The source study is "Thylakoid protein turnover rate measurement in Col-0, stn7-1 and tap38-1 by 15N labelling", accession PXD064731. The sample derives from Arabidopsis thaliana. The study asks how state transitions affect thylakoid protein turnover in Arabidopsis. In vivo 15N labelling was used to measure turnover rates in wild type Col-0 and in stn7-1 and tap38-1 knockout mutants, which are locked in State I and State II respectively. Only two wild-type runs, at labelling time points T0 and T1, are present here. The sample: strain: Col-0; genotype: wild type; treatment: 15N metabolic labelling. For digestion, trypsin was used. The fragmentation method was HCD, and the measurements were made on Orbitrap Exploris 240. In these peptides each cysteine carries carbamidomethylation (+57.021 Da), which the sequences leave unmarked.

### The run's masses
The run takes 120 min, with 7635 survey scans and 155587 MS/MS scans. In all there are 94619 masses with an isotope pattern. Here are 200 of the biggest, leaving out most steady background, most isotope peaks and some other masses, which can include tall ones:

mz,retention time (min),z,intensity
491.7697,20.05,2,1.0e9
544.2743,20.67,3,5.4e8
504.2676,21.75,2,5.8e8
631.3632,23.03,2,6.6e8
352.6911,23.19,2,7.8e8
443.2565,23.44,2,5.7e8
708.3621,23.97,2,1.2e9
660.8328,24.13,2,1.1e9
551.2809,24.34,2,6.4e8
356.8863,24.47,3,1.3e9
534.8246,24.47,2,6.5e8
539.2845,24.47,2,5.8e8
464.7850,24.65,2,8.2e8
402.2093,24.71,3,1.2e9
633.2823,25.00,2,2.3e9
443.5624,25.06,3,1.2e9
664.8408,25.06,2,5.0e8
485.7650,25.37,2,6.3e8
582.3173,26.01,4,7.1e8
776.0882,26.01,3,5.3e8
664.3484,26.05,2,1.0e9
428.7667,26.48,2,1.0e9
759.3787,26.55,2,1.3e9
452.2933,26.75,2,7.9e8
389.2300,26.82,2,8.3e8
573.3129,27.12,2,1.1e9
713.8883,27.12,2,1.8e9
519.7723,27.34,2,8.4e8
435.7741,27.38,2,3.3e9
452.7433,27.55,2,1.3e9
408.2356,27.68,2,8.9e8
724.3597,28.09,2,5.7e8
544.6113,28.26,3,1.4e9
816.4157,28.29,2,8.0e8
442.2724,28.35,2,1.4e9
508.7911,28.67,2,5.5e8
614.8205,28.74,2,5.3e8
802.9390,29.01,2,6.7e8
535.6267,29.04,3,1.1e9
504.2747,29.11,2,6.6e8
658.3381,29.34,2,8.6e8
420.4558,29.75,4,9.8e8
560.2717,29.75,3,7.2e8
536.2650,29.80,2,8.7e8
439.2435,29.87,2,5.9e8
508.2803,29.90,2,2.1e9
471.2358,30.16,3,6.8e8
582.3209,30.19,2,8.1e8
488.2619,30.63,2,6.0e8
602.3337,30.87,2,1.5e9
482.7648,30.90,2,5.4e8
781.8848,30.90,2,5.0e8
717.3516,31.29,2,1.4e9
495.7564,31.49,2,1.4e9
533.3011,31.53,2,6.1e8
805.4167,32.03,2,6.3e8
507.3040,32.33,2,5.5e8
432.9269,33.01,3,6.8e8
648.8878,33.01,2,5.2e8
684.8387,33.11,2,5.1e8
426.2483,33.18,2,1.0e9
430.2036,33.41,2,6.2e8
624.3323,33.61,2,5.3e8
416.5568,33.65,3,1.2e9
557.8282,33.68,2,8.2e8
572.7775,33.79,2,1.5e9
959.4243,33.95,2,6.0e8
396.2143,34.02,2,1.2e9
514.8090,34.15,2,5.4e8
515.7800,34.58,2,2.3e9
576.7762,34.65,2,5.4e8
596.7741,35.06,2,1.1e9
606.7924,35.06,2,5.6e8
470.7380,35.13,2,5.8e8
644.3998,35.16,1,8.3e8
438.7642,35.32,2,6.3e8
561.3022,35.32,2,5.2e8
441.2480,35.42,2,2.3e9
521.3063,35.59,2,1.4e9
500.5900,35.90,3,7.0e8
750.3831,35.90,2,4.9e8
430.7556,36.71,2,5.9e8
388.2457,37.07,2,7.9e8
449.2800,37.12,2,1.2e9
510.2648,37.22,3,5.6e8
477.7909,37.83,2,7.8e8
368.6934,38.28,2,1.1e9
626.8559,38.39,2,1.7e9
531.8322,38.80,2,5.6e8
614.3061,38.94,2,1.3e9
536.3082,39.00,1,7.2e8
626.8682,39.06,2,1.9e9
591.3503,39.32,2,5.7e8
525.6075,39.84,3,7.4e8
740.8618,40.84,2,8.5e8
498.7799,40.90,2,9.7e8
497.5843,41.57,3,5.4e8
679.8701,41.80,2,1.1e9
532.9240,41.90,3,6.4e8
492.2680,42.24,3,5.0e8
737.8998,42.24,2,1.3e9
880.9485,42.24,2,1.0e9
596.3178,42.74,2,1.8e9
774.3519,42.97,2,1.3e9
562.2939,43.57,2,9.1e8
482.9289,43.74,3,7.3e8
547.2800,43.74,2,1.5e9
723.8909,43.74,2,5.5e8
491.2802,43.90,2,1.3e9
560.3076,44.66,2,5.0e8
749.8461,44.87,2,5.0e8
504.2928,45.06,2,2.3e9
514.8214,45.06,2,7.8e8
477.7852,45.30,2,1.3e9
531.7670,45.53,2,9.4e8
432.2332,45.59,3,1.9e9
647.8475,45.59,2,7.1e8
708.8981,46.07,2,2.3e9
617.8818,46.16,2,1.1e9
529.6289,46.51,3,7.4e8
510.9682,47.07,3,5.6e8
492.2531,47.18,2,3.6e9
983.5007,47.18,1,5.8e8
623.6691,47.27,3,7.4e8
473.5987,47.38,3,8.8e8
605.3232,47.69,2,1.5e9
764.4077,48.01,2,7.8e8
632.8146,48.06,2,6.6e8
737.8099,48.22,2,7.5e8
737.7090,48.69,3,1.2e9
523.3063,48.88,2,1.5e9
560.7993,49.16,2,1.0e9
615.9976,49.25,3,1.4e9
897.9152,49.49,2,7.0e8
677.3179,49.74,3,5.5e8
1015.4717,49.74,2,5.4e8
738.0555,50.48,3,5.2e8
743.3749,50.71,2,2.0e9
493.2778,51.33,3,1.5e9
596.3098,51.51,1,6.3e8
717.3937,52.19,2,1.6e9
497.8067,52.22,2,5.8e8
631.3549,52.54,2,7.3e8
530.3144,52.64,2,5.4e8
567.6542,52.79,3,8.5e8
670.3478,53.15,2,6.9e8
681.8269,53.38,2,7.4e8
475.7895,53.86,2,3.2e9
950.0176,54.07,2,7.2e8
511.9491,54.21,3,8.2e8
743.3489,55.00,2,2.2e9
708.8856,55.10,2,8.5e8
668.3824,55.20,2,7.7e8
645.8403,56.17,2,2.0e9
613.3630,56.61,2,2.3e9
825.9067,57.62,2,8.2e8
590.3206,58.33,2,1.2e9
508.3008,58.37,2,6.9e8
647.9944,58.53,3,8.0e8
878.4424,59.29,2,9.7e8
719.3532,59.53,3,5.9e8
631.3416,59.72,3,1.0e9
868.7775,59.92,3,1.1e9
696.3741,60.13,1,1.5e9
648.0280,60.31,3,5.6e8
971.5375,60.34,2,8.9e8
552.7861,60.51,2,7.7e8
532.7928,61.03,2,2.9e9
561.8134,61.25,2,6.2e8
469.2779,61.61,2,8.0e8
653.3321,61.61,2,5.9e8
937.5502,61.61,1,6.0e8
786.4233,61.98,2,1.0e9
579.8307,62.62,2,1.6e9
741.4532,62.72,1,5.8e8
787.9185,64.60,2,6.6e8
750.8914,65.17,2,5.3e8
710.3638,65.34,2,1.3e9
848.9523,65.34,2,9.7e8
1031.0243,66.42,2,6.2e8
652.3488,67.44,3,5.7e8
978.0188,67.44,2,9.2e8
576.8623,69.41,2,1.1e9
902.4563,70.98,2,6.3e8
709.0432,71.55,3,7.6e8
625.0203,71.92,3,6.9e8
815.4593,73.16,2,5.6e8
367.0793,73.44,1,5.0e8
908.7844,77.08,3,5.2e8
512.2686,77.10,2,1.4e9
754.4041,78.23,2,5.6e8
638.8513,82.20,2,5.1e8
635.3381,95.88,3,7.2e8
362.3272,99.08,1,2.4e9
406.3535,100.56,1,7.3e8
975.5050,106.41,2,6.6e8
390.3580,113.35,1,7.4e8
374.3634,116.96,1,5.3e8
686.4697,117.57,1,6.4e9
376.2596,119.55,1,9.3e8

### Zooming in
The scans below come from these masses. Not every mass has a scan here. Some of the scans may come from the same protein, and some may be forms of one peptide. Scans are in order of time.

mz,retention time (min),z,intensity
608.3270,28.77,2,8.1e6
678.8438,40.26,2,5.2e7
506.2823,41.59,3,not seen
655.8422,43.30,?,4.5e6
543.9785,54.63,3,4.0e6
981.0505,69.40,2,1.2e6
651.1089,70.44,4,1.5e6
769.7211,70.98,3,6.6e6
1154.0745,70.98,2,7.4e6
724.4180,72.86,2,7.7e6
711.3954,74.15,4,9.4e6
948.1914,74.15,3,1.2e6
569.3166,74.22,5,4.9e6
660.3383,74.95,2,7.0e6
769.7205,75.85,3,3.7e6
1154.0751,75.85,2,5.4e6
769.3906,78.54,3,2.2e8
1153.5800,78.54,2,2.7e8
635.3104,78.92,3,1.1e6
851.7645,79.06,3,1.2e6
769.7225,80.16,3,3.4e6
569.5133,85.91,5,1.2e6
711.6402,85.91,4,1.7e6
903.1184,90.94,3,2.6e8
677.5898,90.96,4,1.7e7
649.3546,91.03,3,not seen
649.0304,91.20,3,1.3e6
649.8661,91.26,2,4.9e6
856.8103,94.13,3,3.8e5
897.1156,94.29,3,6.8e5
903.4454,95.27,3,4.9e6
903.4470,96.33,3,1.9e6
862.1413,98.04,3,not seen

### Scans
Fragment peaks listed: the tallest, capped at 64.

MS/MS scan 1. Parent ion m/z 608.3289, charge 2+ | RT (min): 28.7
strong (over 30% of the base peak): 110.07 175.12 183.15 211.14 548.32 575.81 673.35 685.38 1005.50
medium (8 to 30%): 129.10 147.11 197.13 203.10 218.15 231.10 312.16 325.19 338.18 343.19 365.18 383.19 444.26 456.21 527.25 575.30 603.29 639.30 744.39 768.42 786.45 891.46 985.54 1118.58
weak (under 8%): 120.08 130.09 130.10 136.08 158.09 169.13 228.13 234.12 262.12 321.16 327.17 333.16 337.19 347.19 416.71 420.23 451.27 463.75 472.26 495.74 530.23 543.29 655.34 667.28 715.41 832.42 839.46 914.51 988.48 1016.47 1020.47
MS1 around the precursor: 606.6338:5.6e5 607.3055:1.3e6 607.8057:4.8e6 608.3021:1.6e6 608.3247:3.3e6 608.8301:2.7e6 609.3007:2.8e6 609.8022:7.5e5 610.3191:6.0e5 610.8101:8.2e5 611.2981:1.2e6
Fragment annotation:
* 120.08 = immonium F
* 129.10 = y1-H2O
* 130.09 = y1-NH3
* 147.11 = y1
* 183.15 = a2
* 211.14 = b2
* 218.15 = y2
* 325.19 = b3
* 327.17 = PTQ internal
* 333.16 = NFA internal
* 347.19 = y3
* 444.26 = a4
* 456.21 = PTQE internal
* 472.26 = b4
* 527.25 = PTQEA internal
* 543.29 = b5
* 655.34 = y6-H2O
* 673.35 = y6
* 744.39 = y7
* 891.46 = y8
* 988.48 = y9-NH3
* 1005.50 = y9
* 1118.58 = y10
Best hit: PLNFAPTQEAK
Confidence: 99%

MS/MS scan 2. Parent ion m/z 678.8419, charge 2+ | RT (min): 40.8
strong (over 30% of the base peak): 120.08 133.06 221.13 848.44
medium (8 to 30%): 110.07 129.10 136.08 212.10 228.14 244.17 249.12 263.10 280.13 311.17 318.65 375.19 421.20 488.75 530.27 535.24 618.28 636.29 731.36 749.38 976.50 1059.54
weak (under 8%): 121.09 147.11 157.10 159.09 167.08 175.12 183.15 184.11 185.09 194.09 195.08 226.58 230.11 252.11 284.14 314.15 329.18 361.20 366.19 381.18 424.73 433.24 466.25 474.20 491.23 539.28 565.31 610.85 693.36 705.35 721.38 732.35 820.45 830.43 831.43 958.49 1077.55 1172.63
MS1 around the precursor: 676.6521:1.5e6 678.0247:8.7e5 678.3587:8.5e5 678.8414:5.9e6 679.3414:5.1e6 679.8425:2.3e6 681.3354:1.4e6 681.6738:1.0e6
Fragment annotation:
* 110.07 = immonium H
* 120.08 = immonium F
* 121.09 = immonium F 13C
* 133.06 = y1
* 159.09 = immonium W
* 212.10 = QT-H2O internal
* 221.13 = TF-CO internal
* 228.14 = VQ internal
* 230.11 = QT internal
* 249.12 = TF internal
* 252.11 = HN internal
* 263.10 = y2-NH3
* 280.13 = y2
* 284.14 = b2
* 311.17 = NTI-H2O internal
* 318.65 = b5++
* 329.18 = NTI internal
* 366.19 = b6-H2O++
* 375.19 = b6++
* 381.18 = y3
* 421.20 = b3
* 424.73 = b7++
* 466.25 = HNTI internal
* 488.75 = b8++
* 491.23 = y4-H2O
* 530.27 = b9-H2O++
* 535.24 = b4
* 539.28 = b9++
* 618.28 = b5-H2O
* 636.29 = b5
* 721.38 = y6
* 731.36 = b6-H2O
* 732.35 = b6-NH3
* 749.38 = b6
* 820.45 = a7
* 830.43 = b7-H2O
* 848.44 = b7
* 958.49 = b8-H2O
* 976.50 = b8
* 1059.54 = b9-H2O
* 1077.55 = b9
Best hit: PWHNTIVQTFN
Confidence: 99%

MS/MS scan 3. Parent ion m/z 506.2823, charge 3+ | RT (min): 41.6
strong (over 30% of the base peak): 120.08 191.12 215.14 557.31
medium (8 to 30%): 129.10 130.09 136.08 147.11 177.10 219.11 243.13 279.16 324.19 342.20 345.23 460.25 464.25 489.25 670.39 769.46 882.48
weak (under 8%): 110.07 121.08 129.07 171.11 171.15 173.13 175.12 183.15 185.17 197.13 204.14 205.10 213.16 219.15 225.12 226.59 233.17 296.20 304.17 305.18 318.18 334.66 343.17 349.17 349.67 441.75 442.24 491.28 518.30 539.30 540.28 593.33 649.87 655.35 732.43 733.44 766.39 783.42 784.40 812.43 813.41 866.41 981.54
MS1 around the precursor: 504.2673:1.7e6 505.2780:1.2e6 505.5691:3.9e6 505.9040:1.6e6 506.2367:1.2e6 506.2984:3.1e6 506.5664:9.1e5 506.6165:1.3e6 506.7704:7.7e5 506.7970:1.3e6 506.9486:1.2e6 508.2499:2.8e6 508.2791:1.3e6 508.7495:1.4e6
Fragment annotation:
* 110.07 = immonium H
* 120.08 = immonium F
* 129.10 = y1-H2O
* 130.09 = y1-NH3
* 147.11 = y1
* 171.11 = LG internal
* 177.10 = GF-CO internal
* 191.12 = a2
* 204.14 = y2
* 205.10 = GF internal
* 219.11 = b2
* 304.17 = GFV internal
* 305.18 = y3
* 318.18 = FLG internal
* 441.75 = y8++
* 491.28 = y9++
* 518.30 = y5
* 593.33 = y11++
* 649.87 = y12++
* 655.35 = y6
* 766.39 = y7-NH3
* 783.42 = y7
* 882.48 = y8
Best hit: AFLGFVVQHNVTGK
Confidence: 99%

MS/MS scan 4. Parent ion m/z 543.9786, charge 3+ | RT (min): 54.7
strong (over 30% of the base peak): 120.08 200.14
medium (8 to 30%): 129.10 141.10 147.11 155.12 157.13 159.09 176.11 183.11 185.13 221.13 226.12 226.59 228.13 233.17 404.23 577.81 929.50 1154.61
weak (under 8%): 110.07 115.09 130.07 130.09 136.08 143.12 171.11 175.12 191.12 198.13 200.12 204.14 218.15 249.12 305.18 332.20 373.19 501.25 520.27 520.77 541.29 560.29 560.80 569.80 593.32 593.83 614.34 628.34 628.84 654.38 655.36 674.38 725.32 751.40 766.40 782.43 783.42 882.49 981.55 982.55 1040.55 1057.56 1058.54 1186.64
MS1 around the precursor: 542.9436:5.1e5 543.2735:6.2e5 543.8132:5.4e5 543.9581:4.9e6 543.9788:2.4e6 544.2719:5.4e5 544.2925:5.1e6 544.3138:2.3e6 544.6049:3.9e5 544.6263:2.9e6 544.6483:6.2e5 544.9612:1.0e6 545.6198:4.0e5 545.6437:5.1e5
Compared with scan 3, this peptide measures about 113.09 Da heavier. Shared peaks include that scan's y1, y2, y3, y6, y7, y8 and y11++. Shifted by that mass: that scan's b2 to 332.20 (b3 here).
Fragment annotation:
* 110.07 = immonium H
* 120.08 = immonium F
* 129.10 = y1-H2O
* 130.09 = y1-NH3
* 147.11 = y1
* 157.13 = a2
* 185.13 = b2
* 204.14 = y2
* 305.18 = y3
* 332.20 = b3
* 593.32 = y11++
* 654.38 = b12-H2O++
* 655.36 = y6
* 766.40 = y7-NH3
* 783.42 = y7
* 882.49 = y8
* 981.55 = y9
Best hit: LAFLGFVVQHNVTGK
Confidence: 99%

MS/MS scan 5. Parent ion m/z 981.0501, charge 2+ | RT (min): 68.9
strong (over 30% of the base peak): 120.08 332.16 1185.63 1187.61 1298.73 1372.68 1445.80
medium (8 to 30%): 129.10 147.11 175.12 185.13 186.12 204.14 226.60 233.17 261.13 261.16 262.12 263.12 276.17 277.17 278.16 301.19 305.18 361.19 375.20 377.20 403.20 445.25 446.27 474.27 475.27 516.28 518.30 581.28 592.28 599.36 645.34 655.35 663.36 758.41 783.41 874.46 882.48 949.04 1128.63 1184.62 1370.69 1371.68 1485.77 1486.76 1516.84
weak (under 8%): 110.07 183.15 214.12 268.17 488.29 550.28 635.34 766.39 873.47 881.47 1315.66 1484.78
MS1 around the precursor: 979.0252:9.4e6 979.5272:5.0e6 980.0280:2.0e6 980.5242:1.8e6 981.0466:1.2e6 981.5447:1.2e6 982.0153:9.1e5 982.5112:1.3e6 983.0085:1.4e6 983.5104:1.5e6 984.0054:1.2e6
Relative to scan 4, the neutral mass is about 331.17 Da heavier. The peaks in common include that scan's b2, y1, y2, y3, y6, y7 and y8. Moved by the same mass: that scan's b3 to 663.36 (b6 here).
Fragment annotation:
* 110.07 = immonium H
* 120.08 = immonium F
* 129.10 = y1-H2O
* 147.11 = y1
* 185.13 = b2
* 186.12 = y2-H2O
* 204.14 = y2
* 214.12 = NV internal
* 233.17 = FL-CO internal
* 261.13 = M(ox)L internal
* 261.16 = FL internal
* 268.17 = b3-CH4SO
* 305.18 = y3
* 332.16 = b3
* 445.25 = b4
* 474.27 = FVVQ internal
* 488.29 = a5
* 516.28 = b5
* 518.30 = y5
* 599.36 = b6-CH4SO
* 645.34 = b6-H2O
* 655.35 = y6
* 663.36 = b6
* 766.39 = y7-NH3
* 783.41 = y7
* 882.48 = y8
* 949.04 = precursor-CH4SO++
* 1128.63 = y10
* 1185.63 = y11
* 1298.73 = y12
* 1445.80 = y13
* 1516.84 = y14
Best hit: LAM(ox)LAFLGFVVQHNVTGK
Confidence: 99%

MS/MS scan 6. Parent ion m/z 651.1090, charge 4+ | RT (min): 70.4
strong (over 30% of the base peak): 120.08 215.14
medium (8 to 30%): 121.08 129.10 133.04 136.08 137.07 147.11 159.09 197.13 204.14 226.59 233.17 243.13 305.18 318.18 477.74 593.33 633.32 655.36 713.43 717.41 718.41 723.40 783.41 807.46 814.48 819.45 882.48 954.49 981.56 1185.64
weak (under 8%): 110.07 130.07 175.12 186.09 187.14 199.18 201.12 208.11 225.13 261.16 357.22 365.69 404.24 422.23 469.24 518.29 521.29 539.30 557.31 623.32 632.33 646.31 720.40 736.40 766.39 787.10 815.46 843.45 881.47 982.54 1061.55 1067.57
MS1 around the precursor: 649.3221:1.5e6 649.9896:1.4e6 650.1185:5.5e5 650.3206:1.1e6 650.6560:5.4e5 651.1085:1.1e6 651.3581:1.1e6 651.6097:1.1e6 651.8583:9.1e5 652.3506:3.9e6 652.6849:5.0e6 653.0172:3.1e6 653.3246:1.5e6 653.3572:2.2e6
Relative to scan 5, this peptide measures about 640.32 Da heavier. The peaks in common include scan 5's y1, y2, y3, y5, y6, y7, y8 and y11.
Fragment annotation:
* 110.07 = immonium H
* 120.08 = immonium F
* 129.10 = y1-H2O
* 147.11 = y1
* 186.09 = AN internal
* 201.12 = VT internal
* 204.14 = y2
* 215.14 = a2
* 225.13 = b2-H2O
* 233.17 = FL-CO internal
* 243.13 = b2
* 261.16 = FL internal
* 305.18 = y3
* 318.18 = FLG internal
* 477.74 = b9-H2O++
* 518.29 = y5
* 593.33 = y11++
* 623.32 = b6-H2O
* 655.36 = y6
* 723.40 = y13++
* 766.39 = y7-NH3
* 783.41 = y7
* 787.10 = y22+++
* 807.46 = b8-H2O
* 815.46 = y15++
* 882.48 = y8
* 954.49 = b9-H2O
* 1067.57 = b10-H2O
* 1185.64 = y11
Best hit: ELANGRLAM(ox)LAFLGFVVQHNVTGK
Confidence: 99%

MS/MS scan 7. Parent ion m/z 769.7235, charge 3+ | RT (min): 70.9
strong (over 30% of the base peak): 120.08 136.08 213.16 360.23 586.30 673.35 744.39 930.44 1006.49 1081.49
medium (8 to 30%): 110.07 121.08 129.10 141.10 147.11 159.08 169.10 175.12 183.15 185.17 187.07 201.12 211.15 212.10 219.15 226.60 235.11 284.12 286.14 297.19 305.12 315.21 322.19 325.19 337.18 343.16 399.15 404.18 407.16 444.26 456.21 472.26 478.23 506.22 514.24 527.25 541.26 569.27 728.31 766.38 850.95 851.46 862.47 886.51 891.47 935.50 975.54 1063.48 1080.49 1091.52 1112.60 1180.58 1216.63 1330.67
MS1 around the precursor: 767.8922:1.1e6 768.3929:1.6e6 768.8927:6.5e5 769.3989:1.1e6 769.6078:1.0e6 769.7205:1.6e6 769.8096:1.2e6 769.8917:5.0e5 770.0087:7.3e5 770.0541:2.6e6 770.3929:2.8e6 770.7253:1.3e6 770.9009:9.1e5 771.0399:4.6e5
Against scan 1, this peptide measures about 1091.51 Da heavier. Recurring here: scan 1's y1, y6, y7 and y8.
Fragment annotation:
* 120.08 = immonium F
* 129.10 = y1-H2O
* 136.08 = immonium Y
* 147.11 = y1
* 159.08 = a2
* 187.07 = b2
* 201.12 = y2-NH3
* 212.10 = PGG internal
* 286.14 = b3
* 325.19 = NPL internal
* 337.18 = y6++
* 343.16 = b4
* 456.21 = PTQE internal
* 472.26 = IFNP internal
* 478.23 = a5
* 506.22 = b5
* 586.30 = PGGIFN internal
* 673.35 = y6
* 744.39 = y7
* 891.47 = y8
* 1006.49 = y9
* 1091.52 = b11
* 1216.63 = y11
* 1330.67 = y12
Best hit: GEVGYPGGIFNPLN(deam)FAPTQEAK
Confidence: 99%

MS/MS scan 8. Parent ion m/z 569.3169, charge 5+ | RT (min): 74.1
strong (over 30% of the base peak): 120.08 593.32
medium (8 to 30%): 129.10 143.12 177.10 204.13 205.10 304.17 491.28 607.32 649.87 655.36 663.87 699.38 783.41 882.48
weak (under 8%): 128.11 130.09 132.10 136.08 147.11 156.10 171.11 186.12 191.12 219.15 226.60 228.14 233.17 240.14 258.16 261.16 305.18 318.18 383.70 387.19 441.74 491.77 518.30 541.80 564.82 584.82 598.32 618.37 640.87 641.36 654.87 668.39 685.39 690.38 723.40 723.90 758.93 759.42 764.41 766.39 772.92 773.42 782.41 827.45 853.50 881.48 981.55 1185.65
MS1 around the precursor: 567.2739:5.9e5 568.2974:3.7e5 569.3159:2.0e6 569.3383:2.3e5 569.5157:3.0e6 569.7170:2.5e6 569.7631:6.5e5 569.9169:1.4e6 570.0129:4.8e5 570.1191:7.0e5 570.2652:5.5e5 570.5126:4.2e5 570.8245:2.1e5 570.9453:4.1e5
Compared with scan 4, the neutral mass is about 1212.63 Da heavier. Recurring here: scan 4's y1, y2, y3, y6, y7, y8, y9 and y11++.
Fragment annotation:
* 120.08 = immonium F
* 129.10 = y1-H2O
* 130.09 = y1-NH3
* 143.12 = LG-CO internal
* 147.11 = y1
* 171.11 = LG internal
* 177.10 = GF-CO internal
* 186.12 = y2-H2O
* 204.13 = y2
* 205.10 = GF internal
* 228.14 = VQ internal
* 233.17 = FL-CO internal
* 240.14 = b2-H2O
* 261.16 = FL internal
* 304.17 = GFV internal
* 305.18 = y3
* 318.18 = FLG internal
* 383.70 = y7-NH3++
* 387.19 = b3
* 441.74 = y8++
* 491.28 = y9++
* 518.30 = y5
* 541.80 = b10++
* 564.82 = y10++
* 593.32 = y11++
* 598.32 = b11-H2O++
* 607.32 = b11++
* 640.87 = y12-H2O++
* 641.36 = y12-NH3++
* 649.87 = y12++
* 654.87 = b12-H2O++
* 655.36 = y6
* 663.87 = b12++
* 690.38 = b13-H2O++
* 699.38 = b13++
* 723.40 = y13++
* 723.90 = y13++ 13C
* 758.93 = y14++
* 764.41 = b14-NH3++
* 766.39 = y7-NH3
* 772.92 = b14++
* 773.42 = b14++ 13C
* 783.41 = y7
* 882.48 = y8
* 981.55 = y9
* 1185.65 = y11
Best hit: EKELANGRLAMLAFLGFVVQHNVTGK
Confidence: 99%

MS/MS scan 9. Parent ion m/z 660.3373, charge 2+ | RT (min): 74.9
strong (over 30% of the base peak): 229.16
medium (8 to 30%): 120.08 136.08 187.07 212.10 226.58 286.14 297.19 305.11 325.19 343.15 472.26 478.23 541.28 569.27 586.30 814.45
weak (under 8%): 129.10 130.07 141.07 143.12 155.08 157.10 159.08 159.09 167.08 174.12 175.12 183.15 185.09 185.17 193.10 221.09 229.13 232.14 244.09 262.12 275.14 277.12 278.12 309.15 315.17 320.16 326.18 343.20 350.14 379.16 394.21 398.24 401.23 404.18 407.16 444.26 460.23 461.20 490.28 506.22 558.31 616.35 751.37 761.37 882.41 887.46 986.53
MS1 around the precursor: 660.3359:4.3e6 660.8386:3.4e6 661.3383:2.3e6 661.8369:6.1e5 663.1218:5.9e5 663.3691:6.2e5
Against scan 7, this peptide measures about 987.49 Da lighter. Recurring here: scan 7's b2, b3 and b5.
Fragment annotation:
* 120.08 = immonium F
* 129.10 = VG-CO internal
* 136.08 = immonium Y
* 155.08 = PG internal
* 157.10 = VG internal
* 159.08 = a2
* 187.07 = b2
* 193.10 = GY-CO internal
* 212.10 = NP internal
* 221.09 = GY internal
* 229.16 = y2
* 262.12 = FN internal
* 286.14 = b3
* 320.16 = VGY internal
* 325.19 = y3-H2O
* 326.18 = y3-NH3
* 343.20 = y3
* 472.26 = y4-H2O
* 478.23 = a5
* 506.22 = b5
* 586.30 = PGGIFN internal
* 814.45 = y8
Best hit: GEVGYPGGIFNPL
Confidence: 99%

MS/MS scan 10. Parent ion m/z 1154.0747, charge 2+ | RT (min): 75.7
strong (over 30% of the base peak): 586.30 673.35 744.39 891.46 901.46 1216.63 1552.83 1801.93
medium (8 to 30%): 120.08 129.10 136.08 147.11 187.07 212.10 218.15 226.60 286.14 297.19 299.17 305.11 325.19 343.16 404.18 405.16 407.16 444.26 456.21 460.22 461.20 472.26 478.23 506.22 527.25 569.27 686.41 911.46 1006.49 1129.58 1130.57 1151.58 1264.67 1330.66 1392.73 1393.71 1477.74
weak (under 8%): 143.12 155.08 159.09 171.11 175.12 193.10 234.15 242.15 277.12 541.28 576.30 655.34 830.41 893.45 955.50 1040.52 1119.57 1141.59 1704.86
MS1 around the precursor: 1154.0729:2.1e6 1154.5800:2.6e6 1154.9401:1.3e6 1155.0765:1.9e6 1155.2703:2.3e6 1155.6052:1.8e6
The same neutral mass as scan 7, in a different charge state, but 5 min later. Recurring here: that scan's b5, y1, y6, y7, y8, y9, y11 and y12.
Fragment annotation:
* 120.08 = immonium F
* 129.10 = y1-H2O
* 136.08 = immonium Y
* 143.12 = GI-CO internal
* 147.11 = y1
* 155.08 = PG internal
* 171.11 = GI internal
* 187.07 = b2
* 212.10 = NP internal
* 218.15 = y2
* 286.14 = b3
* 325.19 = NPL internal
* 343.16 = b4
* 456.21 = PTQE internal
* 472.26 = IFNP internal
* 478.23 = a5
* 506.22 = b5
* 527.25 = PTQEA internal
* 576.30 = y5
* 586.30 = PGGIFN internal
* 655.34 = y6-H2O
* 673.35 = y6
* 744.39 = y7
* 830.41 = b9
* 891.46 = y8
* 901.46 = y17++
* 1006.49 = y9
* 1119.57 = y10
* 1216.63 = y11
* 1330.66 = y12
* 1477.74 = y13
* 1704.86 = y16
* 1801.93 = y17
Best hit: GEVGYPGGIFNPLN(deam)FAPTQEAK
Confidence: 99%

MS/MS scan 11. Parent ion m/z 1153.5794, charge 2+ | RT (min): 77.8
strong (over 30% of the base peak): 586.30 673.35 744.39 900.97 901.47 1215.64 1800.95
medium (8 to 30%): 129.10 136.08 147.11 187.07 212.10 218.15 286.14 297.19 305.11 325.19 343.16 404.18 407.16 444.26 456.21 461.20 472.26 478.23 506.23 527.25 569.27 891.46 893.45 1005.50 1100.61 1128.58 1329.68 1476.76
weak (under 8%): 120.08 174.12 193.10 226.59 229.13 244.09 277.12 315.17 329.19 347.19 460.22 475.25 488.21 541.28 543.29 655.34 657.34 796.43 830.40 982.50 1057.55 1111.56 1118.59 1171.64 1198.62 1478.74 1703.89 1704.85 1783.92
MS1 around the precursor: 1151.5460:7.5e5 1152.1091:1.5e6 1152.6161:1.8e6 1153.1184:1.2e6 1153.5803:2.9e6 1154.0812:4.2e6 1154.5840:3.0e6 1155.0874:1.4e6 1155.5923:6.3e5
Relative to scan 10, this peptide measures about 0.99 Da lighter. Recurring here: scan 10's b4, b5, b9, y1, y2, y6, y7 and y8. Shifted by that mass: that scan's y9 to 1005.50, y10 to 1118.59, y11 to 1215.64, y12 to 1329.68, y13 to 1476.76.
Fragment annotation:
* 120.08 = immonium F
* 129.10 = y1-H2O
* 136.08 = immonium Y
* 147.11 = y1
* 187.07 = b2
* 212.10 = NP internal
* 218.15 = y2
* 286.14 = b3
* 315.17 = a4
* 325.19 = NPL internal
* 329.19 = y3-H2O
* 343.16 = b4
* 347.19 = y3
* 456.21 = PTQE internal
* 472.26 = IFNP internal
* 475.25 = y4
* 478.23 = a5
* 488.21 = b5-H2O
* 506.23 = b5
* 527.25 = PTQEA internal
* 543.29 = PLNFA internal
* 586.30 = PGGIFN internal
* 655.34 = y6-H2O
* 673.35 = y6
* 744.39 = y7
* 830.40 = b9
* 891.46 = y8
* 900.97 = y17++
* 901.47 = y17++ 13C
* 982.50 = y18++
* 1005.50 = y9
* 1118.59 = y10
* 1198.62 = y11-NH3
* 1215.64 = y11
* 1329.68 = y12
* 1476.76 = y13
* 1703.89 = y16
* 1783.92 = y17-NH3
* 1800.95 = y17
Best hit: GEVGYPGGIFNPLNFAPTQEAK
Confidence: 99%

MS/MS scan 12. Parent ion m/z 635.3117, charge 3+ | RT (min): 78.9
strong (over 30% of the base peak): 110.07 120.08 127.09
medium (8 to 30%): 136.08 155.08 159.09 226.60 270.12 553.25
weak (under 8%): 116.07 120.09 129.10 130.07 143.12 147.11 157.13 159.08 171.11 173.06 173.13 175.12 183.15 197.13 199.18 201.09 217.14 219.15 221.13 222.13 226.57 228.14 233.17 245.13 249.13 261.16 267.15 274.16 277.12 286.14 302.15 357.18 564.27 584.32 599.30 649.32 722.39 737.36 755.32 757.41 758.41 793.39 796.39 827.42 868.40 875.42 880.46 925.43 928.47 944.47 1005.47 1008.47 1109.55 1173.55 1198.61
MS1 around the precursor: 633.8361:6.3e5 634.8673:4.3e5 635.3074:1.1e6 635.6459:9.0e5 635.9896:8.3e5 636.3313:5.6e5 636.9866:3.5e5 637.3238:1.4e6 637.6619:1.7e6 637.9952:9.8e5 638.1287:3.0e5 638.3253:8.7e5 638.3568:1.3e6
Fragment annotation:
* 110.07 = immonium H
* 120.08 = immonium F
* 127.09 = a2
* 155.08 = b2
* 159.09 = immonium W
* 217.14 = PF-CO internal
* 228.14 = NL internal
* 245.13 = PF internal
* 249.13 = FE-CO internal
* 270.12 = y2
* 274.16 = a3
* 277.12 = FE internal
* 302.15 = b3
* 357.18 = ENL internal
* 553.25 = y4
* 737.36 = y12++
* 755.32 = y6
* 793.39 = y13-NH3++
* 868.40 = y7
* 875.42 = y14++
* 1005.47 = y8
Best hit: GPFENLLQHLSDPWHN
Confidence: 99%

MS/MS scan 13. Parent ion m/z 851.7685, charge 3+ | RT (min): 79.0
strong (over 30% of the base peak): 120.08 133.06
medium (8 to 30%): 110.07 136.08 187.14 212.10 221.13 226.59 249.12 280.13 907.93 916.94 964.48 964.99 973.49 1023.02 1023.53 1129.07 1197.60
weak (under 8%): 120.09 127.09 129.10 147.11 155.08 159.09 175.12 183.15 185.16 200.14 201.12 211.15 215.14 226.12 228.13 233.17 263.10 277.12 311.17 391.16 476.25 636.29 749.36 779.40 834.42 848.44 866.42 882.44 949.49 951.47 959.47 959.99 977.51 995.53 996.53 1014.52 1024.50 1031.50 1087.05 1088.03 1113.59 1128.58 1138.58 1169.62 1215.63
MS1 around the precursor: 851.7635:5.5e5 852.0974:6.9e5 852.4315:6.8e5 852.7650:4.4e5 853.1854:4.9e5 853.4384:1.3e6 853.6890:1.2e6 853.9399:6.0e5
Compared with scan 2, this peptide measures about 1196.61 Da heavier. Shared peaks include that scan's y1 and y2. Shifted by that mass, divided by the ion's charge: scan 2's b5++ to 916.94 (b15++ here), b6++ to 973.49 (b16++ here), b7++ to 1023.02 (b17++ here), b8++ to 1087.05 (b18++ here).
Fragment annotation:
* 110.07 = immonium H
* 120.08 = immonium F
* 133.06 = y1
* 159.09 = immonium W
* 187.14 = TI-CO internal
* 200.14 = NL-CO internal
* 201.12 = LS internal
* 215.14 = TI internal
* 228.13 = NL internal
* 249.12 = a2
* 263.10 = y2-NH3
* 277.12 = b2
* 280.13 = y2
* 391.16 = b3
* 476.25 = VQTF internal
* 636.29 = PWHNT internal
* 866.42 = b14++
* 882.44 = b7
* 907.93 = b15-H2O++
* 916.94 = b15++
* 964.48 = b16-H2O++
* 973.49 = b16++
* 995.53 = b8
* 1023.02 = b17++
* 1087.05 = b18++
* 1197.60 = b10
Best hit: FENLLQHLSDPWHNTIVQTFN
Confidence: 90%

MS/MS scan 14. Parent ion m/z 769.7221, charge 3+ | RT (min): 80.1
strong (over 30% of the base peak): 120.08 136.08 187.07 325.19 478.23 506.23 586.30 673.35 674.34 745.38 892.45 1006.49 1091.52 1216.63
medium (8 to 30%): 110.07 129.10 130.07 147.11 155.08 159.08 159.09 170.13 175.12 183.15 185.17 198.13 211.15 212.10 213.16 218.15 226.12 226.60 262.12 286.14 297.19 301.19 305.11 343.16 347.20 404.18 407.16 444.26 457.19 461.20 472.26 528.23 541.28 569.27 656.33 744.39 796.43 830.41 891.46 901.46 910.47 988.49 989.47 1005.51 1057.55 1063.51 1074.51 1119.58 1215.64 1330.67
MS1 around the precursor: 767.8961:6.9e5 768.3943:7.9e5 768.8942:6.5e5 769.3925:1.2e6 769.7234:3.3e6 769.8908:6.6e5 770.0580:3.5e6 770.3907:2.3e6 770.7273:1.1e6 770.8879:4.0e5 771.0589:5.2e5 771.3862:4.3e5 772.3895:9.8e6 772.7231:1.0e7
Same precursor as scan 7, but 9 min later. A modification may sit on another residue here, which would move the fragments between the two sites. Shared peaks include scan 7's b3, b4, b5, b11, y1, y9, y11 and y12.
Fragment annotation:
* 120.08 = immonium F
* 129.10 = y1-H2O
* 136.08 = immonium Y
* 147.11 = y1
* 155.08 = PG internal
* 159.08 = a2
* 183.15 = PL-CO internal
* 187.07 = b2
* 211.15 = PL internal
* 212.10 = NP internal
* 218.15 = y2
* 262.12 = FN internal
* 286.14 = b3
* 325.19 = NPL internal
* 343.16 = b4
* 347.20 = y3
* 472.26 = IFNP internal
* 478.23 = a5
* 506.23 = b5
* 528.23 = PTQ(deam)EA internal
* 586.30 = PGGIFN internal
* 656.33 = y6-H2O
* 674.34 = y6
* 745.38 = y7
* 830.41 = b9
* 892.45 = y8
* 901.46 = y17++
* 989.47 = y9-NH3
* 1006.49 = y9
* 1091.52 = b11
* 1119.58 = y10
* 1216.63 = y11
* 1330.67 = y12
Best hit: GEVGYPGGIFNPLNFAPTQ(deam)EAK
Confidence: 95%

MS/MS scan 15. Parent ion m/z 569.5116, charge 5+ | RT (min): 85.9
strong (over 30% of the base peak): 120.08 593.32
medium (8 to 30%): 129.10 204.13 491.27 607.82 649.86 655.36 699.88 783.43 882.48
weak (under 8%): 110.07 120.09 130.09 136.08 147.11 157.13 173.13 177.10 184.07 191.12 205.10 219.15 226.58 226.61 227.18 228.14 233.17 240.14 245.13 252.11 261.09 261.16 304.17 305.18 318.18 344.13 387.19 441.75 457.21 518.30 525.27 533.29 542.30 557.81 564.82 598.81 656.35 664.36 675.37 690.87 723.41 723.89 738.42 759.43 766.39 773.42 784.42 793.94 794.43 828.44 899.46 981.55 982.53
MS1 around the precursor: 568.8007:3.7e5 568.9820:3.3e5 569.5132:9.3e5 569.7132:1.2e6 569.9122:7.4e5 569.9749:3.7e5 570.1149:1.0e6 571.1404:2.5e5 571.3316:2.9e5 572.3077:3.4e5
Relative to scan 8, this peptide measures about 0.97 Da heavier. Shared peaks include that scan's y8, y8++, y9, y9++, y10++, y11++, y12++ and y13++. Moved by the same mass, divided by the ion's charge: that scan's b10++ to 542.30, b11++ to 607.82, b12++ to 664.36, b13++ to 699.88, b14++ to 773.42.
Fragment annotation:
* 110.07 = immonium H
* 120.08 = immonium F
* 129.10 = y1-H2O
* 130.09 = y1-NH3
* 147.11 = y1
* 177.10 = GF-CO internal
* 204.13 = y2
* 205.10 = GF internal
* 228.14 = VQ internal
* 233.17 = FL-CO internal
* 240.14 = b2-H2O
* 245.13 = ML internal
* 252.11 = HN internal
* 261.16 = FL internal
* 304.17 = GFV internal
* 305.18 = y3
* 318.18 = FLG internal
* 387.19 = b3
* 441.75 = y8++
* 491.27 = y9++
* 518.30 = y5
* 533.29 = b10-H2O++
* 542.30 = b10++
* 564.82 = y10++
* 593.32 = y11++
* 598.81 = b11-H2O++
* 607.82 = b11++
* 649.86 = y12++
* 655.36 = y6
* 664.36 = b12++
* 690.87 = b13-H2O++
* 699.88 = b13++
* 723.41 = y13++
* 766.39 = y7-NH3
* 773.42 = b14++
* 783.43 = y7
* 882.48 = y8
* 899.46 = b8
* 981.55 = y9
Best hit: EKELAN(deam)GRLAMLAFLGFVVQHNVTGK
Confidence: 90%

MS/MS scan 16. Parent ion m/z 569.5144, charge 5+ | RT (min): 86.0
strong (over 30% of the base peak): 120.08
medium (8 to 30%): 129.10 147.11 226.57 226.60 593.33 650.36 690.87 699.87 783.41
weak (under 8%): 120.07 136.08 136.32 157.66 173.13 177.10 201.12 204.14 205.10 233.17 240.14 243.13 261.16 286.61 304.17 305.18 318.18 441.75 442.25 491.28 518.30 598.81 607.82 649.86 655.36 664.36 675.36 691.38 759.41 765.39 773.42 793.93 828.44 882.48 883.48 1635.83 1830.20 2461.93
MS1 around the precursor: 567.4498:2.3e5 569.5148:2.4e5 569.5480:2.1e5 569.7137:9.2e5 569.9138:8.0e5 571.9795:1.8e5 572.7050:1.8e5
The same precursor as scan 15 and at about the same time. The peaks in common include that scan's y5, y6, y7, y8, y8++, y9++, y11++ and y12++.
Fragment annotation:
* 120.08 = immonium F
* 129.10 = y1-H2O
* 147.11 = y1
* 173.13 = VT-CO internal
* 177.10 = GF-CO internal
* 201.12 = VT internal
* 204.14 = y2
* 205.10 = GF internal
* 240.14 = b2-H2O
* 243.13 = EL internal
* 304.17 = GFV internal
* 305.18 = y3
* 318.18 = FLG internal
* 441.75 = y8++
* 491.28 = y9++
* 518.30 = y5
* 593.33 = y11++
* 598.81 = b11-H2O++
* 607.82 = b11++
* 649.86 = y12++
* 650.36 = y12++ 13C
* 655.36 = y6
* 664.36 = b12++
* 690.87 = b13-H2O++
* 699.87 = b13++
* 773.42 = b14++
* 783.41 = y7
* 882.48 = y8
Best hit: EKELAN(deam)GRLAMLAFLGFVVQHNVTGK
Confidence: 85%

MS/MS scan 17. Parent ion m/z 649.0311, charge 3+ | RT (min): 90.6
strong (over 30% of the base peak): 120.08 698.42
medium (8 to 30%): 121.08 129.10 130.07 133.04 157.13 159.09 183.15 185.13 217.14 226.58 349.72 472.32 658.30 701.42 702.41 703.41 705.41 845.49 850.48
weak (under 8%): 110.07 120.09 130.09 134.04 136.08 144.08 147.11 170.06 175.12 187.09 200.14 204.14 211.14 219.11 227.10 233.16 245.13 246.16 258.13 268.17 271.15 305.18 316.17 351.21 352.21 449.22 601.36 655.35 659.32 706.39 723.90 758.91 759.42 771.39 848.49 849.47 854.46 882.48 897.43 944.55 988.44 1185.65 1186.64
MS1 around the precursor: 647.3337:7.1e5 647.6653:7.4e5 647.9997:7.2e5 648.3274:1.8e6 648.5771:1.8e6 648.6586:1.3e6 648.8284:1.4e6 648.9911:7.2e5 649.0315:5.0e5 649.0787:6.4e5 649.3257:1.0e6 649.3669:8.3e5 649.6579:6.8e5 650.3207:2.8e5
Relative to scan 5, this peptide measures about 16.01 Da lighter. The peaks in common include that scan's b2, y1, y2, y3, y6, y8 and y11.
Fragment annotation:
* 110.07 = immonium H
* 120.08 = immonium F
* 129.10 = y1-H2O
* 130.09 = y1-NH3
* 147.11 = y1
* 157.13 = a2
* 185.13 = b2
* 204.14 = y2
* 305.18 = y3
* 316.17 = b3
* 655.35 = y6
* 705.41 = b13-H2O++
* 758.91 = y14++
* 882.48 = y8
* 1185.65 = y11
Best hit: LAMLAFLGFVVQHNVTGK
Confidence: 99%

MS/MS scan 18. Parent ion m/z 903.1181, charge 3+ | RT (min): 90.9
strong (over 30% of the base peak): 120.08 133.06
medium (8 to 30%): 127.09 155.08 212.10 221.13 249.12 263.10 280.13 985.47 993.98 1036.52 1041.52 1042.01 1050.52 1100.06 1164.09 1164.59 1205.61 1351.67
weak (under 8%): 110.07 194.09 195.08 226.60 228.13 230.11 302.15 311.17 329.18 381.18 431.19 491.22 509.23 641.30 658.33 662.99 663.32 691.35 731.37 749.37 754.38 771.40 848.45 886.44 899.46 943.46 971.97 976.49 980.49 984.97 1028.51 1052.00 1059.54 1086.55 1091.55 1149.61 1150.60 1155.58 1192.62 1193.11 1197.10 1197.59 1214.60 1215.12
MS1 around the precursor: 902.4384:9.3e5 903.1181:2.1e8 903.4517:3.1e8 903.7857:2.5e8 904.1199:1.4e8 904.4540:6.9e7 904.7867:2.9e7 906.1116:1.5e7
Against scan 13, the neutral mass is about 154.05 Da heavier. The peaks in common include scan 13's y1 and y2. Shifted by that mass, divided by the ion's charge: scan 13's b10 to 1351.67 (b12 here), b14++ to 943.46 (b16++ here), b15++ to 993.98 (b17++ here), b16++ to 1050.52 (b18++ here), b17++ to 1100.06 (b19++ here).
Fragment annotation:
* 110.07 = immonium H
* 120.08 = immonium F
* 127.09 = a2
* 133.06 = y1
* 155.08 = b2
* 212.10 = QT-H2O internal
* 221.13 = TF-CO internal
* 228.13 = NL internal
* 230.11 = QT internal
* 249.12 = TF internal
* 263.10 = y2-NH3
* 280.13 = y2
* 302.15 = b3
* 311.17 = NTI-H2O internal
* 329.18 = NTI internal
* 381.18 = y3
* 431.19 = b4
* 491.22 = y4-H2O
* 509.23 = y4
* 641.30 = b6-NH3
* 658.33 = b6
* 749.37 = PWHNTI internal
* 754.38 = b7-NH3
* 886.44 = b15++
* 899.46 = b8
* 943.46 = b16++
* 984.97 = b17-H2O++
* 985.47 = b17-NH3++
* 993.98 = b17++
* 1036.52 = b9
* 1041.52 = b18-H2O++
* 1042.01 = b18-NH3++
* 1050.52 = b18++
* 1091.55 = b19-NH3++
* 1100.06 = b19++
* 1149.61 = b10
* 1155.58 = b20-NH3++
* 1164.09 = b20++
* 1164.59 = b20++ 13C
* 1205.61 = b21-H2O++
* 1214.60 = b21++
* 1351.67 = b12
Best hit: GPFENLLQHLSDPWHNTIVQTFN
Confidence: 99%

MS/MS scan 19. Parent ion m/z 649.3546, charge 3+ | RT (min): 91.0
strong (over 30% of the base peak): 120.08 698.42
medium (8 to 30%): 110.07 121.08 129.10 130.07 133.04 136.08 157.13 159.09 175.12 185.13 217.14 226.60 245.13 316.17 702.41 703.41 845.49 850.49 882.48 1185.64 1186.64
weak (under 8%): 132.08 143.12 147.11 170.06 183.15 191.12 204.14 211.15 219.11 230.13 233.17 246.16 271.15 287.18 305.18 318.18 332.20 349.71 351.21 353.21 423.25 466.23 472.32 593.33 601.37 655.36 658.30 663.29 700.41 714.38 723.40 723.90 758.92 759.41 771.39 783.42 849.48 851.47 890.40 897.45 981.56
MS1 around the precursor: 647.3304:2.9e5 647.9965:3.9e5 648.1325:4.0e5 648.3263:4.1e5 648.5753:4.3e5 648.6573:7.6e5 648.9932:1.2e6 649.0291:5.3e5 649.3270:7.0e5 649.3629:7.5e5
Fragment annotation:
* 110.07 = immonium H
* 120.08 = immonium F
* 129.10 = y1-H2O
* 147.11 = y1
* 157.13 = a2
* 185.13 = b2
* 204.14 = y2
* 287.18 = y3-H2O
* 305.18 = y3
* 316.17 = b3
* 318.18 = FLG internal
* 332.20 = LAF internal
* 593.33 = y11++
* 655.36 = y6
* 723.40 = y13++
* 723.90 = y13++ 13C
* 758.92 = y14++
* 783.42 = y7
* 882.48 = y8
* 981.56 = y9
* 1185.64 = y11
* 1186.64 = y11 13C
Best hit: LAMLAFLGFVVQHNVTGK as its M+1 isotope
Confidence: 75%

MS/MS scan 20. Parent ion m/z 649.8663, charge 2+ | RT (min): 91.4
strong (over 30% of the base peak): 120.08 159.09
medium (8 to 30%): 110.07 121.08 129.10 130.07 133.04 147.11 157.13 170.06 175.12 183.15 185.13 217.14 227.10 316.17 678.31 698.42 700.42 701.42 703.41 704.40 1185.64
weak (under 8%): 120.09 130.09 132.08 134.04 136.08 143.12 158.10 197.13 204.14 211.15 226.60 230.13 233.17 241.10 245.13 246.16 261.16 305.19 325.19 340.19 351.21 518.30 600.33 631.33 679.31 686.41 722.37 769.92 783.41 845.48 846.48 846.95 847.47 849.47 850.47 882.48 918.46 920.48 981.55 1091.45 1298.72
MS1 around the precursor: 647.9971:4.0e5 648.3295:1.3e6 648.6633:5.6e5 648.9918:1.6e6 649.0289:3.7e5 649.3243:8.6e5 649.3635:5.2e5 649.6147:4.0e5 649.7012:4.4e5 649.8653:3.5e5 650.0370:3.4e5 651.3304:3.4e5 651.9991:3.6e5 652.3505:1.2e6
Compared with scan 3, the neutral mass is about 218.11 Da lighter. The peaks in common include that scan's y1, y2, y3, y5, y7 and y8.
Fragment annotation:
* 110.07 = immonium H
* 120.08 = immonium F
* 129.10 = y1-H2O
* 130.09 = y1-NH3
* 143.12 = a2
* 147.11 = y1
* 204.14 = y2
* 305.19 = y3
* 518.30 = y5
* 783.41 = y7
* 882.48 = y8
* 981.55 = y9
* 1185.64 = y11
Best hit: LGFVVQHNVTGK
Confidence: 95%

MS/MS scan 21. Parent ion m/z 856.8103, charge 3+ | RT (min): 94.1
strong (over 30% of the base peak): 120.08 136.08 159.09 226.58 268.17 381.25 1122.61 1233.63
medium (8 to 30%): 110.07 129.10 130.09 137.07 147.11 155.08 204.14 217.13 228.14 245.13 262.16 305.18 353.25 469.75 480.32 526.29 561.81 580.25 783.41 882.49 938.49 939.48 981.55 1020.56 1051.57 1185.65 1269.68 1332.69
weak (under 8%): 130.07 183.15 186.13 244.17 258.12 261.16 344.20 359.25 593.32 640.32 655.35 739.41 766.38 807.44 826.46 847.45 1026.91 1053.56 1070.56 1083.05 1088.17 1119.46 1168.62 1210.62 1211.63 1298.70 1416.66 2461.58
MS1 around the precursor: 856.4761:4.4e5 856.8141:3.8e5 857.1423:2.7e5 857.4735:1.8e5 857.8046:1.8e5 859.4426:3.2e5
Fragment annotation: no ion series assigned
Best hit: no reliable match

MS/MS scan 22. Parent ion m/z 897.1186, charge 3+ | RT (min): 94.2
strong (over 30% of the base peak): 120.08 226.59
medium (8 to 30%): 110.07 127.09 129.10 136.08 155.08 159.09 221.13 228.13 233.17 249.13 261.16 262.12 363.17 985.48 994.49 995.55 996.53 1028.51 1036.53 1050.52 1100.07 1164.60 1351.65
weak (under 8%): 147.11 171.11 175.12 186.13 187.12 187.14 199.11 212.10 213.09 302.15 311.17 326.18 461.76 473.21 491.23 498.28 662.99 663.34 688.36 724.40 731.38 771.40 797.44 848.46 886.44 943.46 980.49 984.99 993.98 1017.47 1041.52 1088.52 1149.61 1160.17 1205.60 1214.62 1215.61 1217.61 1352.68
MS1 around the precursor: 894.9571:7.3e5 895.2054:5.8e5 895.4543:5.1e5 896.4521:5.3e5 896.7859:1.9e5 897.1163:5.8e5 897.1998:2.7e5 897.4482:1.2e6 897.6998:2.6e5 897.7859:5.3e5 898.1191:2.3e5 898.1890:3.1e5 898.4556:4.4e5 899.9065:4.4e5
Fragment annotation: no ion series assigned
Best hit: no reliable match

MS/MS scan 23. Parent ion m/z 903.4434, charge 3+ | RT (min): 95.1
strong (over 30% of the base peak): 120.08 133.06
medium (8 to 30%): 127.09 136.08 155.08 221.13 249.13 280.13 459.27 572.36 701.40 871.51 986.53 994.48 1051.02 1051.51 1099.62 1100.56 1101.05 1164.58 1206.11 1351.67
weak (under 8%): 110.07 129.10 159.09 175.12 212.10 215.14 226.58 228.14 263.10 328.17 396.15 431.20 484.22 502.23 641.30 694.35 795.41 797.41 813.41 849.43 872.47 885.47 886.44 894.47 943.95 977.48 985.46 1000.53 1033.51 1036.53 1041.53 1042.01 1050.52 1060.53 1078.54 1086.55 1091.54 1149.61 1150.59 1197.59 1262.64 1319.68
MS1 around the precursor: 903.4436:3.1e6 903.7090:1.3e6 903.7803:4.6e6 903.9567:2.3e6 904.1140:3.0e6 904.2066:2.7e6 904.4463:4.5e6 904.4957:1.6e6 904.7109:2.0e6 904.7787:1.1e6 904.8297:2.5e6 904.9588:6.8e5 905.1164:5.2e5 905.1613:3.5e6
Relative to scan 18, the neutral mass is about 0.98 Da heavier. The peaks in common include scan 18's b2, b4, b9, b10, b12, b15++, y1 and y2. Shifted by that mass, divided by the ion's charge: that scan's b16++ to 943.95, b17++ to 994.48, b18++ to 1051.02, b19++ to 1100.56, b20++ to 1164.58.
Fragment annotation:
* 110.07 = immonium H
* 120.08 = immonium F
* 127.09 = a2
* 133.06 = y1
* 155.08 = b2
* 159.09 = immonium W
* 215.14 = TI internal
* 221.13 = TF-CO internal
* 228.14 = NL internal
* 249.13 = TF internal
* 263.10 = y2-NH3
* 280.13 = y2
* 431.20 = b4
* 641.30 = b6-NH3
* 886.44 = b15++
* 943.95 = b16++
* 985.46 = b17-H2O++
* 994.48 = b17++
* 1036.53 = b9
* 1042.01 = b18-H2O++
* 1051.02 = b18++
* 1091.54 = b19-H2O++
* 1100.56 = b19++
* 1149.61 = b10
* 1164.58 = b20++
* 1206.11 = b21-H2O++
* 1351.67 = b12
Best hit: GPFENLLQHLSDPWHN(deam)TIVQTFN
Confidence: 95%

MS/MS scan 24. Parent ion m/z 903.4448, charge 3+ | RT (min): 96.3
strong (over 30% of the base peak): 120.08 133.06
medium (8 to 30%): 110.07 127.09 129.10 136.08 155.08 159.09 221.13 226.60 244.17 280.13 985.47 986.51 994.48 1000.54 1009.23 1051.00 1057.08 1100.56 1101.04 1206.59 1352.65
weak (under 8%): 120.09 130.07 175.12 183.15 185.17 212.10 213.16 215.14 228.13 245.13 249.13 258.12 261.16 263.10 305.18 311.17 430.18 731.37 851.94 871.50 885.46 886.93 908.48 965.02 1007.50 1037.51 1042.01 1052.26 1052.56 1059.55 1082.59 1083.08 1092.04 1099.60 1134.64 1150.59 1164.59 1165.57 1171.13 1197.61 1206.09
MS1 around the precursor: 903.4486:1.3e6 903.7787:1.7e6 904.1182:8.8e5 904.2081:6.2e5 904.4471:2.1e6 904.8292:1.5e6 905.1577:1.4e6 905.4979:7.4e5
Same precursor as scan 23. A modification may sit on another residue here, which would move the fragments between the two sites. The peaks in common include scan 23's b2, b17++, b18++, b19++, b20++, y1 and y2.
Fragment annotation:
* 110.07 = immonium H
* 120.08 = immonium F
* 127.09 = a2
* 133.06 = y1
* 155.08 = b2
* 159.09 = immonium W
* 185.17 = IV-CO internal
* 213.16 = IV internal
* 215.14 = TI internal
* 221.13 = TF-CO internal
* 228.13 = VQ internal
* 245.13 = PF internal
* 249.13 = TF internal
* 263.10 = y2-NH3
* 280.13 = y2
* 886.93 = b15++
* 985.47 = b17-H2O++
* 994.48 = b17++
* 1037.51 = b9
* 1042.01 = b18-H2O++
* 1051.00 = b18++
* 1092.04 = b19-NH3++
* 1100.56 = b19++
* 1150.59 = b10
* 1164.59 = b20++
* 1206.09 = b21-H2O++
* 1206.59 = b21-NH3++
* 1352.65 = b12
Best hit: GPFEN(deam)LLQHLSDPWHNTIVQTFN
Confidence: 65%
Also possible: GPFENLLQ(deam)HLSDPWHNTIVQTFN 30%

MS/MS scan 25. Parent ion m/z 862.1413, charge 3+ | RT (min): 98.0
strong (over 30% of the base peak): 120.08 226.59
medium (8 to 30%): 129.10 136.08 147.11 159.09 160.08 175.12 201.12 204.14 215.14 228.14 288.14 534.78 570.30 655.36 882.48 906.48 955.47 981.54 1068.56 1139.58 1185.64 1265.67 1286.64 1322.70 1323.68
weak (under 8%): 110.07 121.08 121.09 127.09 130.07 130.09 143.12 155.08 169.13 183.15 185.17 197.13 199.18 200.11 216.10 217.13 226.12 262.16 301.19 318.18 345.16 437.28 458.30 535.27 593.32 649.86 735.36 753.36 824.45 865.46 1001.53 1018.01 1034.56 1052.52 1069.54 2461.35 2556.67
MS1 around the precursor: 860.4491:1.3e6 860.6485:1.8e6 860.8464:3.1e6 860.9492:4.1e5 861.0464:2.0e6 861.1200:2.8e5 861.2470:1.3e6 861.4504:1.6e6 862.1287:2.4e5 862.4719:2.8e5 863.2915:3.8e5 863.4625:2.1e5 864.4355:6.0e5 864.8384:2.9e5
Fragment annotation:
* 110.07 = immonium H
* 120.08 = immonium F
* 121.09 = immonium F 13C
* 129.10 = y1-H2O
* 130.09 = y1-NH3
* 147.11 = y1
* 201.12 = VT internal
* 204.14 = y2
* 215.14 = a2
* 228.14 = VQ internal
* 318.18 = FLG internal
* 534.78 = b10++
* 570.30 = b11++
* 593.32 = y11++
* 649.86 = y12++
* 655.36 = y6
* 865.46 = y8-NH3
* 882.48 = y8
* 955.47 = b9
* 981.54 = y9
* 1068.56 = b10
* 1139.58 = b11
* 1185.64 = y11
* 1286.64 = b12
Best hit: ELAN(-nh3)GRLAM(ox)LAFLGFVVQHNVTGK
Confidence: 35%

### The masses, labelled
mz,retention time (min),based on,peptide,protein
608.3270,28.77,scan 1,PLNFAPTQEAK,LHCA4
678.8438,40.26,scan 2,PWHNTIVQTFN,LHCA4
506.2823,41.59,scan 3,AFLGFVVQHNVTGK,LHCA4
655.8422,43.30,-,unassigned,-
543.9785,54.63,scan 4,LAFLGFVVQHNVTGK,LHCA4
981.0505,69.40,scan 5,LAM(ox)LAFLGFVVQHNVTGK,LHCA4
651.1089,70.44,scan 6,ELANGRLAM(ox)LAFLGFVVQHNVTGK,LHCA4
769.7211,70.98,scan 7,GEVGYPGGIFNPLN(deam)FAPTQEAK,LHCA4
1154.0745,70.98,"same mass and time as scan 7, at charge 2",GEVGYPGGIFNPLN(deam)FAPTQEAK,LHCA4
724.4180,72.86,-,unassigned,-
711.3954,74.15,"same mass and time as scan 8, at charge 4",EKELANGRLAMLAFLGFVVQHNVTGK,LHCA4
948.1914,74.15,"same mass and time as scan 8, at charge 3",EKELANGRLAMLAFLGFVVQHNVTGK,LHCA4
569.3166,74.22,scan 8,EKELANGRLAMLAFLGFVVQHNVTGK,LHCA4
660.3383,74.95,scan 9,GEVGYPGGIFNPL,LHCA4
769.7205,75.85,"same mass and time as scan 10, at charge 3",GEVGYPGGIFNPLN(deam)FAPTQEAK,LHCA4
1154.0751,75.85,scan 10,GEVGYPGGIFNPLN(deam)FAPTQEAK,LHCA4
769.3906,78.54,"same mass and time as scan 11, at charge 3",GEVGYPGGIFNPLNFAPTQEAK,LHCA4
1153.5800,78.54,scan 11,GEVGYPGGIFNPLNFAPTQEAK,LHCA4
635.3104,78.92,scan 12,GPFENLLQHLSDPWHN,LHCA4
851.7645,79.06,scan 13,FENLLQHLSDPWHNTIVQTFN,LHCA4
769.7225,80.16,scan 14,GEVGYPGGIFNPLNFAPTQ(deam)EAK,LHCA4
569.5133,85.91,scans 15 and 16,EKELAN(deam)GRLAMLAFLGFVVQHNVTGK,LHCA4
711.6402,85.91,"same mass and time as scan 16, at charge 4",EKELAN(deam)GRLAMLAFLGFVVQHNVTGK,LHCA4
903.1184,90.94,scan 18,GPFENLLQHLSDPWHNTIVQTFN,LHCA4
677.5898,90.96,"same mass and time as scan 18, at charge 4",GPFENLLQHLSDPWHNTIVQTFN,LHCA4
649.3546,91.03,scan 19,LAMLAFLGFVVQHNVTGK as its M+1 isotope (uncertain),"LHCA4, if the peptide is right"
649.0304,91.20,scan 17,LAMLAFLGFVVQHNVTGK,LHCA4
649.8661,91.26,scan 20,LGFVVQHNVTGK,LHCA4
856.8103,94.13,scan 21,unassigned,-
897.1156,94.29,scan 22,unassigned,-
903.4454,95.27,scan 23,GPFENLLQHLSDPWHN(deam)TIVQTFN,LHCA4
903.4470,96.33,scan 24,GPFEN(deam)LLQHLSDPWHNTIVQTFN (site uncertain),LHCA4
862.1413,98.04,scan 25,ELAN(-nh3)GRLAM(ox)LAFLGFVVQHNVTGK (only a guess),"LHCA4, if the peptide is right"

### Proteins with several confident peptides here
- Scans 1, 2, 3, 4, 5, 6, 7, 8, 9, 10, 11, 12, 13, 14, 15, 16, 17, 18, 20, 23 and 24: 13 peptides of Chlorophyll a-b binding protein 4, chloroplastic (LHCA4, P27521). These scans cover residues 181-251 of its 251 residues. Scans 19 and 25 may belong here too.